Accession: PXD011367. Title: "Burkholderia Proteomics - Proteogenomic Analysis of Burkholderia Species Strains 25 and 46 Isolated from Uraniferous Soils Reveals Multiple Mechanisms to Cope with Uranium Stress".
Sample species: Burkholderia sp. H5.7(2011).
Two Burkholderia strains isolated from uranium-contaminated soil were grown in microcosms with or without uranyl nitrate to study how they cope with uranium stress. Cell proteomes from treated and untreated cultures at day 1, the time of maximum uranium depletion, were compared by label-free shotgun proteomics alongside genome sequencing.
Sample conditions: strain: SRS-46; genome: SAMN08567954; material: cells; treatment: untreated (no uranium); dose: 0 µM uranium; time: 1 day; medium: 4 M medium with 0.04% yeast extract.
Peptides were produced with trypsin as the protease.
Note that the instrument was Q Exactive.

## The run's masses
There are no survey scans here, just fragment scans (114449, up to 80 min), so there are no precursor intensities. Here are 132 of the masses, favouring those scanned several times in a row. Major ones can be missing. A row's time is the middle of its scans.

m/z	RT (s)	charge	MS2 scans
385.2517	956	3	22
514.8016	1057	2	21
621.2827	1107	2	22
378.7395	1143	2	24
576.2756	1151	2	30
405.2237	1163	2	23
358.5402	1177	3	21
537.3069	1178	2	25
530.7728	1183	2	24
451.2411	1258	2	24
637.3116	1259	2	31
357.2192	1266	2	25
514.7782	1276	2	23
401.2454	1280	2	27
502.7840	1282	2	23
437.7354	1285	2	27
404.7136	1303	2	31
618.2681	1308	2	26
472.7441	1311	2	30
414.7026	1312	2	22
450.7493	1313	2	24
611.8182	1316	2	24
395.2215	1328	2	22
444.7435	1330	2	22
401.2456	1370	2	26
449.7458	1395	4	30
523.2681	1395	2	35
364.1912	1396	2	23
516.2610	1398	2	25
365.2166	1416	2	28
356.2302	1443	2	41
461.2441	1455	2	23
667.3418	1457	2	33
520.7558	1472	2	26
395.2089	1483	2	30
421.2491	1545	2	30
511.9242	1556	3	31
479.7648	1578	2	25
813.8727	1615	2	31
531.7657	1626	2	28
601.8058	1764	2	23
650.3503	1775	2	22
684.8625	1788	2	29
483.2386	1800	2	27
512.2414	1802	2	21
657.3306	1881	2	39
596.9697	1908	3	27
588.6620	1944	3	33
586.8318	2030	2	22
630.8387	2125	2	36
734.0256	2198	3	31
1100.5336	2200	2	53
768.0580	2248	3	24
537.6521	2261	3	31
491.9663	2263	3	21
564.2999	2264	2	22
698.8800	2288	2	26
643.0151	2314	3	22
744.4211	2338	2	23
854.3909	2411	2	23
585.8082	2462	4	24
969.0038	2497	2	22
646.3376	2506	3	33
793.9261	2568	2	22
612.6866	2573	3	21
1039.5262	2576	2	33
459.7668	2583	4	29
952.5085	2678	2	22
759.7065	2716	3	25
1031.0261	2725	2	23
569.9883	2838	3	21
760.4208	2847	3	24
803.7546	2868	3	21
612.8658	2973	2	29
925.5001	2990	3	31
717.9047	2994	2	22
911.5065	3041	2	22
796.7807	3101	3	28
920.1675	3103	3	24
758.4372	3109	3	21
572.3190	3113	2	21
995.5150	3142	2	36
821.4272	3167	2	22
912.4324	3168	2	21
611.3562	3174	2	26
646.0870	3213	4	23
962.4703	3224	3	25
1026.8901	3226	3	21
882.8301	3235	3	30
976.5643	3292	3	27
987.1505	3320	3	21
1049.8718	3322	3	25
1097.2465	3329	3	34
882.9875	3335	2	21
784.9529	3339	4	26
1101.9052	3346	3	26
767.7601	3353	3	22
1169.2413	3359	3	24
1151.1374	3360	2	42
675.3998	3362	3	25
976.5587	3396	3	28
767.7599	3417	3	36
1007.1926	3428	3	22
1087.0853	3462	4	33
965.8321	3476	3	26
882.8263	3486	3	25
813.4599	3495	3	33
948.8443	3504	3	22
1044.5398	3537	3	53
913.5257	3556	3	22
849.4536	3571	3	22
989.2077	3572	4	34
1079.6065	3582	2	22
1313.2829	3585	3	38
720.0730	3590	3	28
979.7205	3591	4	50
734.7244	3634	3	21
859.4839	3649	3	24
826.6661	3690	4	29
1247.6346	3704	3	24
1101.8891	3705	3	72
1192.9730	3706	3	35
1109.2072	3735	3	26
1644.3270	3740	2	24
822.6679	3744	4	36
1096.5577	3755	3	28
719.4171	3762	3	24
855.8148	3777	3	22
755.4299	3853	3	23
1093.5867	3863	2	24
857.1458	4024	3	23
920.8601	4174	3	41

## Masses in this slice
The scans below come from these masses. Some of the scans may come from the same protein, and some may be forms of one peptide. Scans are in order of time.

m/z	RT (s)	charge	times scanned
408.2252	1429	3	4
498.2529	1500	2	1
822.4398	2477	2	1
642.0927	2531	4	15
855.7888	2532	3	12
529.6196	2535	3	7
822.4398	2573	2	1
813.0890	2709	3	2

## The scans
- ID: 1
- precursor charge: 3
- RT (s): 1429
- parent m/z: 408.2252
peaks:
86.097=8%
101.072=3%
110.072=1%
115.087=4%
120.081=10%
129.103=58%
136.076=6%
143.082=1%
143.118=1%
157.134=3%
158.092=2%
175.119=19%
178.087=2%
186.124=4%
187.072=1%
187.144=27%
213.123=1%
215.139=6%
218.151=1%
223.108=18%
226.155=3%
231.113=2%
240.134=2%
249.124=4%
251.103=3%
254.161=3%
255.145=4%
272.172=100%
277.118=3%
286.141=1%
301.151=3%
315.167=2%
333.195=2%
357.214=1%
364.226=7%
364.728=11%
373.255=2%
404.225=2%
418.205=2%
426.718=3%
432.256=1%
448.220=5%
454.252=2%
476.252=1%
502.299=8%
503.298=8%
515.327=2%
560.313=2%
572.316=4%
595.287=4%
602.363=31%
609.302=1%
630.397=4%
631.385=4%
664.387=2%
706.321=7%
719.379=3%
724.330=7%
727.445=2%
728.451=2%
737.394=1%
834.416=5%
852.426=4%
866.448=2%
Explained peaks: {"175.119": "y(1)", "272.172": "y(2)", "572.316": "y(5)", "719.379": "y(6)", "866.448": "y(7)", "357.214": "b(3)", "476.252": "b(8) 2+", "158.092": "y(1)-NH3", "254.161": "y(2)-H2O", "255.145": "y(2)-NH3", "301.151": "GKD internal", "333.195": "FGK internal", "448.220": "FGKD internal", "120.081": "immonium F"}
Top hit: VKEFFGKDPR - firm

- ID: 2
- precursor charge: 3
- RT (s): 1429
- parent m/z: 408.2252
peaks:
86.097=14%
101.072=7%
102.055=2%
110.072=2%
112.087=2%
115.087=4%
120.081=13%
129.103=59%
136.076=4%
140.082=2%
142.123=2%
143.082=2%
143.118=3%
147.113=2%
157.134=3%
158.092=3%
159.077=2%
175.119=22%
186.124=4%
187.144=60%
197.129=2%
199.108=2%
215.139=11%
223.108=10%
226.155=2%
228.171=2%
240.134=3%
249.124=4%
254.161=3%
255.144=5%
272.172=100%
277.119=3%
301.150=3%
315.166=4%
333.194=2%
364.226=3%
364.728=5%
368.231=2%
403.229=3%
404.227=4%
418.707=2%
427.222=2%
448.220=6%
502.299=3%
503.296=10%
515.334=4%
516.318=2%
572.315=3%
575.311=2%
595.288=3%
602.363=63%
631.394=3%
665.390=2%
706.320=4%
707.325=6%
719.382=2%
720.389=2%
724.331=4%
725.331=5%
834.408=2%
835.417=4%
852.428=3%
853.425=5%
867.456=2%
The same precursor as scan 1 and at about the same time. Shared peaks include scan 1's y(1), y(2), y(5) and y(6).
Explained peaks: {"175.119": "y(1)", "272.172": "y(2)", "572.315": "y(5)", "719.382": "y(6)", "228.171": "b(2)", "158.092": "y(1)-NH3", "254.161": "y(2)-H2O", "255.144": "y(2)-NH3", "301.150": "GKD internal", "333.194": "FGK internal", "448.220": "FGKD internal", "102.055": "immonium E", "112.087": "immonium R-NH3", "120.081": "immonium F"}
Top hit: VKEFFGKDPR - good

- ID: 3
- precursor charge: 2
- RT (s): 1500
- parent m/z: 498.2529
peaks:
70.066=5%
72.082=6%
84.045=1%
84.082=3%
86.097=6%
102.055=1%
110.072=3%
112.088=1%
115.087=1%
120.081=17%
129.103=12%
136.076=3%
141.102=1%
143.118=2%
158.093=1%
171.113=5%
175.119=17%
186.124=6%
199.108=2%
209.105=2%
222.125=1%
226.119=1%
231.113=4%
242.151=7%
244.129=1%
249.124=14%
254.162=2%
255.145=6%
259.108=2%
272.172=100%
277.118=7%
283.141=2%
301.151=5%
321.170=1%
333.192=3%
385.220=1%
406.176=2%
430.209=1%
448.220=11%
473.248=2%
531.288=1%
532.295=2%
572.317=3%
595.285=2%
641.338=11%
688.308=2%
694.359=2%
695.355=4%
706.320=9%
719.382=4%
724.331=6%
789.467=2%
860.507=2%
Relative to scan 1, the neutral mass is about 227.16 Da lighter. Recurring here: scan 1's y(1), y(2), y(5) and y(6).
Explained peaks: {"175.119": "y(1)", "272.172": "y(2)", "572.317": "y(5)", "719.382": "y(6)", "277.118": "b(2)", "724.331": "b(6)", "158.093": "y(1)-NH3", "254.162": "y(2)-H2O", "255.145": "y(2)-NH3", "259.108": "b(2)-H2O", "406.176": "b(3)-H2O", "706.320": "b(6)-H2O", "102.055": "a(1)", "249.124": "a(2)", "186.124": "GK internal", "244.129": "KD internal", "301.151": "GKD internal", "333.192": "FGK internal", "448.220": "FGKD internal", "70.066": "immonium P", "84.045": "immonium E-H2O", "84.082": "immonium K-NH3", "112.088": "immonium R-NH3", "120.081": "immonium F"}
Top hit: EFFGKDPR - good

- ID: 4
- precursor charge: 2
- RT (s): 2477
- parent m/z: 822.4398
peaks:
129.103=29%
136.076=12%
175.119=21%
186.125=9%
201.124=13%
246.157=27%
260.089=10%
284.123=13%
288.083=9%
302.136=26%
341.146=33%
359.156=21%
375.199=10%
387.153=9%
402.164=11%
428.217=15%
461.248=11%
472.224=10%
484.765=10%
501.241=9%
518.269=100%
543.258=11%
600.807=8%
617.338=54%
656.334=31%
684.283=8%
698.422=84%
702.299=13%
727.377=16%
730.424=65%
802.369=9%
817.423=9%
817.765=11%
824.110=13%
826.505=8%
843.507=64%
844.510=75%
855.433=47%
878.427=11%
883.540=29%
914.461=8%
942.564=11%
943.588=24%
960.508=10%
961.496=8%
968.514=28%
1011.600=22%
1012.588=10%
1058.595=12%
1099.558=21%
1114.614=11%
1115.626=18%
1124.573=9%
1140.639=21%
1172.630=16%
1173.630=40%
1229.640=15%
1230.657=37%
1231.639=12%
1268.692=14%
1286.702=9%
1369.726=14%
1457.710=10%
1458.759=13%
Explained peaks: {"175.119": "y(1)", "461.248": "y(4)", "518.269": "y(5)", "617.338": "y(6)", "730.424": "y(7)", "843.507": "y(8)", "942.564": "y(9)", "1114.614": "y(10)", "1229.640": "y(11)", "302.136": "b(3)", "702.299": "b(6)", "914.461": "b(8)", "501.241": "y(5)-NH3", "284.123": "b(3)-H2O", "684.283": "b(6)-H2O", "387.153": "DD(+57.02)V internal"}
Top hit: VSDIDD(+57.02)VILVGGQTR - speculative; else (+57.02)-VSDIDDVILVGGQTR - speculative; else VSD(+57.02)IDDVILVGGQTR - speculative
These differ only in where the modification sits.

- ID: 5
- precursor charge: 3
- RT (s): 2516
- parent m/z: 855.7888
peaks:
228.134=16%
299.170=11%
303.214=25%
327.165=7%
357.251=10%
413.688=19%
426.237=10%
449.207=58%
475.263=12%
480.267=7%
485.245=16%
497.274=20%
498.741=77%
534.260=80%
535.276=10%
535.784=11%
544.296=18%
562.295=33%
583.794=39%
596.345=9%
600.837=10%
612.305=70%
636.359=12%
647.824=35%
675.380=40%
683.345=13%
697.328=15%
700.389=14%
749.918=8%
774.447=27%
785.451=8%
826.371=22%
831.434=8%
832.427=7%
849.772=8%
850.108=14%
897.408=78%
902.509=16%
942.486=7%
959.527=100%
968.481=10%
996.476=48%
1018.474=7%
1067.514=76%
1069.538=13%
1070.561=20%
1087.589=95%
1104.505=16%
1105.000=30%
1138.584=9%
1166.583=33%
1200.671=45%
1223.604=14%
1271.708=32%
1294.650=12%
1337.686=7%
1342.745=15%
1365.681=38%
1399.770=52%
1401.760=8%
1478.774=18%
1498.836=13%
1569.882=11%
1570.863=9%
Explained peaks: {"303.214": "y(2)", "475.263": "y(4)", "562.295": "y(5)", "675.380": "y(6)", "774.447": "y(7)", "902.509": "y(8)", "959.527": "y(9)", "480.267": "y(9) 2+", "1087.589": "y(10)", "544.296": "y(10) 2+", "1200.671": "y(11)", "600.837": "y(11) 2+", "1271.708": "y(12)", "636.359": "y(12) 2+", "1342.745": "y(13)", "1399.770": "y(14)", "700.389": "y(14) 2+", "1498.836": "y(15)", "749.918": "y(15) 2+", "1569.882": "y(16)", "485.245": "b(4)", "697.328": "b(6)", "826.371": "b(7)", "413.688": "b(7) 2+", "897.408": "b(8)", "449.207": "b(8) 2+", "996.476": "b(9)", "498.741": "b(9) 2+", "1067.514": "b(10)", "534.260": "b(10) 2+", "1166.583": "b(11)", "583.794": "b(11) 2+", "1223.604": "b(12)", "612.305": "b(12) 2+", "1294.650": "b(13)", "647.824": "b(13) 2+", "1365.681": "b(14)", "683.345": "b(14) 2+", "1478.774": "b(15)", "832.427": "b(17) 2+", "1070.561": "y(10)-NH3", "535.784": "y(10)-NH3 2+", "968.481": "a(9)", "1138.584": "a(11)", "1337.686": "a(14)", "850.108": "parent-NH3 3+", "228.134": "QV internal", "299.170": "IQG internal"}
Top hit: RDVNPDEAVAVGAAIQGQVLSGDRK - firm

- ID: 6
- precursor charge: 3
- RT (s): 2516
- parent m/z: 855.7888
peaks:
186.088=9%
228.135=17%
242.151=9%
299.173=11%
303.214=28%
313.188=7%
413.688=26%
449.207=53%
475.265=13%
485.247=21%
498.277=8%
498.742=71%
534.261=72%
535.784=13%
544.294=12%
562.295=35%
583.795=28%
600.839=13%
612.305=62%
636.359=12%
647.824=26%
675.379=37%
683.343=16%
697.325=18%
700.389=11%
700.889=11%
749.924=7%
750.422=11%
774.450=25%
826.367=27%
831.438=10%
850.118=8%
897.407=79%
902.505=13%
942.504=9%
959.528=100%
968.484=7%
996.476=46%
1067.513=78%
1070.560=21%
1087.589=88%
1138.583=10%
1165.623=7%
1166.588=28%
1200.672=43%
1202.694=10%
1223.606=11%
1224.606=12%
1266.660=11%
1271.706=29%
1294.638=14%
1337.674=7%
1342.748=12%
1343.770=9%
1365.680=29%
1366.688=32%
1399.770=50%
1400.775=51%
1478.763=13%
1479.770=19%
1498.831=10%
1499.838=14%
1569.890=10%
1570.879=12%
The same precursor as scan 5 and at about the same time. The peaks in common include scan 5's y(11) 2+, y(12), y(12) 2+, y(13), y(14), y(14) 2+, y(15) and y(15) 2+.
Explained peaks: {"303.214": "y(2)", "475.265": "y(4)", "562.295": "y(5)", "675.379": "y(6)", "774.450": "y(7)", "902.505": "y(8)", "959.528": "y(9)", "1087.589": "y(10)", "544.294": "y(10) 2+", "1200.672": "y(11)", "600.839": "y(11) 2+", "1271.706": "y(12)", "636.359": "y(12) 2+", "1342.748": "y(13)", "1399.770": "y(14)", "700.389": "y(14) 2+", "1498.831": "y(15)", "749.924": "y(15) 2+", "485.247": "b(4)", "697.325": "b(6)", "826.367": "b(7)", "413.688": "b(7) 2+", "897.407": "b(8)", "449.207": "b(8) 2+", "996.476": "b(9)", "498.742": "b(9) 2+", "1067.513": "b(10)", "534.261": "b(10) 2+", "1166.588": "b(11)", "583.795": "b(11) 2+", "1223.606": "b(12)", "612.305": "b(12) 2+", "1294.638": "b(13)", "647.824": "b(13) 2+", "1365.680": "b(14)", "683.343": "b(14) 2+", "1478.763": "b(15)", "942.504": "y(9)-NH3", "1070.560": "y(10)-NH3", "535.784": "y(10)-NH3 2+", "968.484": "a(9)", "1138.583": "a(11)", "850.118": "parent-NH3 3+", "186.088": "QG internal", "228.135": "QV internal", "242.151": "IQ internal", "299.173": "IQG internal", "313.188": "AIQ internal", "700.889": "y(14) 2+ isotope", "750.422": "y(15) 2+ isotope", "1224.606": "b(12) isotope", "1366.688": "b(14) isotope", "1400.775": "y(14) isotope", "1479.770": "b(15) isotope", "1499.838": "y(15) isotope"}
Top hit: RDVNPDEAVAVGAAIQGQVLSGDRK - firm

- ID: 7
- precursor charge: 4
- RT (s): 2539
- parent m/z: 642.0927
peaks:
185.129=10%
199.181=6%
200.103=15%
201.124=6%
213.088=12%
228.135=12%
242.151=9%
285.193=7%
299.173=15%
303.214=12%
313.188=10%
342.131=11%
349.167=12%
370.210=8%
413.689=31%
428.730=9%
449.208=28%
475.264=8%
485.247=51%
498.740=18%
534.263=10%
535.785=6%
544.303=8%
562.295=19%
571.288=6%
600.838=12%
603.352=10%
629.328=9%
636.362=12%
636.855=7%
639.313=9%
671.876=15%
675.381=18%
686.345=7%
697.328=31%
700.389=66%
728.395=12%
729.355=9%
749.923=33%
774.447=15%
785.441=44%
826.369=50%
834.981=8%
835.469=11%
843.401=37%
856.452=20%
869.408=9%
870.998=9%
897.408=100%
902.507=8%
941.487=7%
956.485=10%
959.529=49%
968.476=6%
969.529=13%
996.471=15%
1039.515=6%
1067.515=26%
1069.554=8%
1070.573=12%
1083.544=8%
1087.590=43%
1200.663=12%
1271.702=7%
The same neutral mass as scan 5, in a different charge state and at about the same time. Shared peaks include that scan's y(10), y(10) 2+, y(11), y(11) 2+, y(12), y(12) 2+, y(14) 2+ and y(15) 2+.
Explained peaks: {"303.214": "y(2)", "475.264": "y(4)", "562.295": "y(5)", "675.381": "y(6)", "774.447": "y(7)", "902.507": "y(8)", "959.529": "y(9)", "1087.590": "y(10)", "544.303": "y(10) 2+", "1200.663": "y(11)", "600.838": "y(11) 2+", "1271.702": "y(12)", "636.362": "y(12) 2+", "671.876": "y(13) 2+", "700.389": "y(14) 2+", "749.923": "y(15) 2+", "785.441": "y(16) 2+", "834.981": "y(17) 2+", "485.247": "b(4)", "697.328": "b(6)", "349.167": "b(6) 2+", "826.369": "b(7)", "413.689": "b(7) 2+", "897.408": "b(8)", "449.208": "b(8) 2+", "996.471": "b(9)", "498.740": "b(9) 2+", "1067.515": "b(10)", "534.263": "b(10) 2+", "1070.573": "y(10)-NH3", "535.785": "y(10)-NH3 2+", "639.313": "b(13)-NH3 2+", "869.408": "a(8)", "968.476": "a(9)", "1039.515": "a(10)", "185.129": "AI internal", "200.103": "GAA internal", "201.124": "LS internal", "213.088": "PD internal", "228.135": "QV internal", "242.151": "IQ internal", "299.173": "IQG internal", "313.188": "AIQ internal", "342.131": "PDE internal", "370.210": "AIQG internal"}
Top hit: RDVNPDEAVAVGAAIQGQVLSGDRK - firm
Likely also present: AVSKGDAVQLIGFGSFGSGK/3 at m/z 642.34, with b(7) 629.328, b(8) 728.395, y(9) 843.401, b(9) 856.452, y(10) 956.485

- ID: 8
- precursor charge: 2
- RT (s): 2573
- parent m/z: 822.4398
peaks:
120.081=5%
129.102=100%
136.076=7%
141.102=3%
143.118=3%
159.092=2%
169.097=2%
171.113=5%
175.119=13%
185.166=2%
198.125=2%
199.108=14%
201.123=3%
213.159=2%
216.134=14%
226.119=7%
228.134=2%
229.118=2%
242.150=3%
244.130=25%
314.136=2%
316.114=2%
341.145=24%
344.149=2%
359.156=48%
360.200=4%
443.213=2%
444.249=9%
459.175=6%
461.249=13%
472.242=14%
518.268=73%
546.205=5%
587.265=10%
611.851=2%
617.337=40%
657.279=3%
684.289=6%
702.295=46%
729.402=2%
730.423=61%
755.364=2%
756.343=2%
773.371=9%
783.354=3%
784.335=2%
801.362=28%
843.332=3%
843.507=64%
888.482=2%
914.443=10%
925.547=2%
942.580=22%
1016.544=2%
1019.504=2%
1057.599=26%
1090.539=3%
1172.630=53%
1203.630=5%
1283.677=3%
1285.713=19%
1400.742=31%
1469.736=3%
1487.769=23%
Explained peaks: {"175.119": "y(1)", "461.249": "y(4)", "518.268": "y(5)", "617.337": "y(6)", "730.423": "y(7)", "843.507": "y(8)", "942.580": "y(9)", "1057.599": "y(10)", "1172.630": "y(11)", "1285.713": "y(12)", "1400.742": "y(13)", "1487.769": "y(14)", "244.130": "b(2)", "359.156": "b(3)", "472.242": "b(4)", "587.265": "b(5)", "702.295": "b(6)", "801.362": "b(7)", "914.443": "b(8)", "1469.736": "b(14)", "925.547": "y(9)-NH3", "226.119": "b(2)-H2O", "341.145": "b(3)-H2O", "684.289": "b(6)-H2O", "783.354": "b(7)-H2O", "129.102": "a(1)", "216.134": "a(2)", "444.249": "a(4)", "773.371": "a(7)", "185.166": "VI-CO internal", "201.123": "DI-CO internal", "213.159": "VI internal", "229.118": "DI internal", "443.213": "IDDV internal", "459.175": "DIDD internal"}
Top hit: (+57.02)-VSDIDDVILVGGQTR - good

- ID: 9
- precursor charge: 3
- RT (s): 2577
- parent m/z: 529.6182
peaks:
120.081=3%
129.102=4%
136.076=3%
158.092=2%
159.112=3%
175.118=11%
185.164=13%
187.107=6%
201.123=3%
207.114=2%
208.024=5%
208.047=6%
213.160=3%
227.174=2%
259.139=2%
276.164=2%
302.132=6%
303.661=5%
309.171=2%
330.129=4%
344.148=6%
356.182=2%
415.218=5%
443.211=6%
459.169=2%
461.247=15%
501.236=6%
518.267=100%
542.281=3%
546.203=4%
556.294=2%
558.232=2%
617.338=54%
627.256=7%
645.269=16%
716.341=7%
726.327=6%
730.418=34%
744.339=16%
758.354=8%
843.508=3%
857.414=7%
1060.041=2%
Against scan 8, this peptide measures about 57.03 Da lighter. Shared peaks include scan 8's y(1), y(4), y(5), y(6), y(7) and y(8). Moved by the same mass: that scan's b(3) to 302.132, b(4) to 415.218, b(6) to 645.269, b(7) to 744.339, b(8) to 857.414.
Explained peaks: {"175.118": "y(1)", "276.164": "y(2)", "461.247": "y(4)", "518.267": "y(5)", "617.338": "y(6)", "309.171": "y(6) 2+", "730.418": "y(7)", "843.508": "y(8)", "187.107": "b(2)", "302.132": "b(3)", "415.218": "b(4)", "645.269": "b(6)", "744.339": "b(7)", "857.414": "b(8)", "158.092": "y(1)-NH3", "259.139": "y(2)-NH3", "501.236": "y(5)-NH3", "627.256": "b(6)-H2O", "726.327": "b(7)-H2O", "159.112": "a(2)", "716.341": "a(7)", "185.164": "VI-CO internal", "213.160": "VI internal", "227.174": "IL internal", "330.129": "DDV internal", "443.211": "IDDV internal", "459.169": "DIDD internal"}
Top hit: VSDIDDVILVGGQTR - firm

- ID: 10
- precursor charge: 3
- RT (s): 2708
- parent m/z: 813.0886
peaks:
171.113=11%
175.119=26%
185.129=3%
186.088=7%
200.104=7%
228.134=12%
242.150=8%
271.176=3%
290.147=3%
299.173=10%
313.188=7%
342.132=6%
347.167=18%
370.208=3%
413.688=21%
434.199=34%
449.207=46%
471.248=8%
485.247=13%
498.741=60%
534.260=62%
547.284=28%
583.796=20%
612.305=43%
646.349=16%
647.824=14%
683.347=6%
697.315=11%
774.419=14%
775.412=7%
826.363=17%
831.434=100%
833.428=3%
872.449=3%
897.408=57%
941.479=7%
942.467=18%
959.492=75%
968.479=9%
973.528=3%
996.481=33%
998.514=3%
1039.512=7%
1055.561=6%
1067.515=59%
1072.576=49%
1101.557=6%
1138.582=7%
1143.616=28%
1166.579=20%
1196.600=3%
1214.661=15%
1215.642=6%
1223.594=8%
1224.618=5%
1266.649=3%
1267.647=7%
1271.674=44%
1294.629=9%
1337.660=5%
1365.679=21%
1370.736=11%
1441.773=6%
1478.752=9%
Relative to scan 7, this peptide measures about 128.10 Da lighter. The peaks in common include that scan's b(7), b(7) 2+, b(8), b(8) 2+, b(9), b(9) 2+, b(10) and b(10) 2+. Shifted by that mass: scan 7's y(2) to 175.119 (y(1) here), y(4) to 347.167 (y(3) here), y(5) to 434.199 (y(4) here), y(6) to 547.284 (y(5) here), y(7) to 646.349 (y(6) here).
Explained peaks: {"175.119": "y(1)", "290.147": "y(2)", "347.167": "y(3)", "434.199": "y(4)", "547.284": "y(5)", "646.349": "y(6)", "774.419": "y(7)", "831.434": "y(8)", "959.492": "y(9)", "1072.576": "y(10)", "1143.616": "y(11)", "1214.661": "y(12)", "1271.674": "y(13)", "1370.736": "y(14)", "1441.773": "y(15)", "485.247": "b(4)", "826.363": "b(7)", "413.688": "b(7) 2+", "897.408": "b(8)", "449.207": "b(8) 2+", "996.481": "b(9)", "498.741": "b(9) 2+", "1067.515": "b(10)", "534.260": "b(10) 2+", "1166.579": "b(11)", "583.796": "b(11) 2+", "1223.594": "b(12)", "612.305": "b(12) 2+", "1294.629": "b(13)", "647.824": "b(13) 2+", "1365.679": "b(14)", "683.347": "b(14) 2+", "1478.752": "b(15)", "941.479": "y(9)-H2O", "942.467": "y(9)-NH3", "471.248": "y(9)-H2O 2+", "1055.561": "y(10)-NH3", "968.479": "a(9)", "1039.512": "a(10)", "1138.582": "a(11)", "1266.649": "a(13)", "171.113": "AV internal", "185.129": "AI internal", "186.088": "QG internal", "200.104": "GAA internal", "228.134": "QV internal", "242.150": "IQ internal", "299.173": "IQG internal", "313.188": "AIQ internal", "342.132": "PDE internal", "370.208": "AIQG internal"}
Top hit: RDVNPDEAVAVGAAIQGQVLSGDR - firm

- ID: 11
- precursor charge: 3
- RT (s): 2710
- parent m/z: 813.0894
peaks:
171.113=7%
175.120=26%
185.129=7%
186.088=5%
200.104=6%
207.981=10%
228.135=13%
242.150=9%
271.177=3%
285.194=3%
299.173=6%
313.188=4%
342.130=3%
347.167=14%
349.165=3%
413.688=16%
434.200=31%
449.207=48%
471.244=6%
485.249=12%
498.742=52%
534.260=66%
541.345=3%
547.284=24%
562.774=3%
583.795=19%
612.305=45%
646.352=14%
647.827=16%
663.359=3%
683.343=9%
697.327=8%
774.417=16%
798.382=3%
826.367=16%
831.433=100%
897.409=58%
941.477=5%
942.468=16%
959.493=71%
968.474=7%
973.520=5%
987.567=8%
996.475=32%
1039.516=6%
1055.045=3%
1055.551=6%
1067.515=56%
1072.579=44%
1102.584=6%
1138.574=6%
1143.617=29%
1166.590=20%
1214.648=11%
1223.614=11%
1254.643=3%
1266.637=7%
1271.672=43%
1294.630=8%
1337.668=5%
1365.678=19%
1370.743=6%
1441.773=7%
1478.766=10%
The same precursor as scan 10 and at about the same time. Recurring here: that scan's y(8), y(9), y(10), y(11), y(12), y(13), y(14) and y(15).
Explained peaks: {"175.120": "y(1)", "347.167": "y(3)", "434.200": "y(4)", "547.284": "y(5)", "646.352": "y(6)", "774.417": "y(7)", "831.433": "y(8)", "959.493": "y(9)", "1072.579": "y(10)", "1143.617": "y(11)", "1214.648": "y(12)", "1271.672": "y(13)", "1370.743": "y(14)", "1441.773": "y(15)", "485.249": "b(4)", "697.327": "b(6)", "349.165": "b(6) 2+", "826.367": "b(7)", "413.688": "b(7) 2+", "897.409": "b(8)", "449.207": "b(8) 2+", "996.475": "b(9)", "498.742": "b(9) 2+", "1067.515": "b(10)", "534.260": "b(10) 2+", "1166.590": "b(11)", "583.795": "b(11) 2+", "1223.614": "b(12)", "612.305": "b(12) 2+", "1294.630": "b(13)", "647.827": "b(13) 2+", "1365.678": "b(14)", "683.343": "b(14) 2+", "1478.766": "b(15)", "941.477": "y(9)-H2O", "942.468": "y(9)-NH3", "471.244": "y(9)-H2O 2+", "1055.551": "y(10)-NH3", "1254.643": "y(13)-NH3", "1039.516": "a(10)", "171.113": "AV internal", "185.129": "AI internal", "186.088": "QG internal", "200.104": "GAA internal", "228.135": "QV internal", "242.150": "IQ internal", "299.173": "IQG internal", "313.188": "AIQ internal", "342.130": "PDE internal"}
Top hit: RDVNPDEAVAVGAAIQGQVLSGDR - firm

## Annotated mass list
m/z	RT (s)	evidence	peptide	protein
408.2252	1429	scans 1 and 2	VKEFFGKDPR	dnaK
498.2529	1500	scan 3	EFFGKDPR	dnaK
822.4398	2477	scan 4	VSDIDD(+57.02)VILVGGQTR (only a guess)	dnaK, if the peptide is right
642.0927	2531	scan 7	RDVNPDEAVAVGAAIQGQVLSGDRK	dnaK
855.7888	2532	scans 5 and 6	RDVNPDEAVAVGAAIQGQVLSGDRK	dnaK
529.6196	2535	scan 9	VSDIDDVILVGGQTR	dnaK
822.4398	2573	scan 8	(+57.02)-VSDIDDVILVGGQTR	dnaK
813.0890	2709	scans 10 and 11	RDVNPDEAVAVGAAIQGQVLSGDR	dnaK

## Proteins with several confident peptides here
- Scans 1, 2, 3, 5, 6, 7, 8, 9, 10 and 11: 5 peptides of Chaperone protein DnaK (dnaK, P42373, Burkholderia cepacia). These scans cover residues 333-347 and 355-389 of its 650 residues. Scan 4 may belong here too.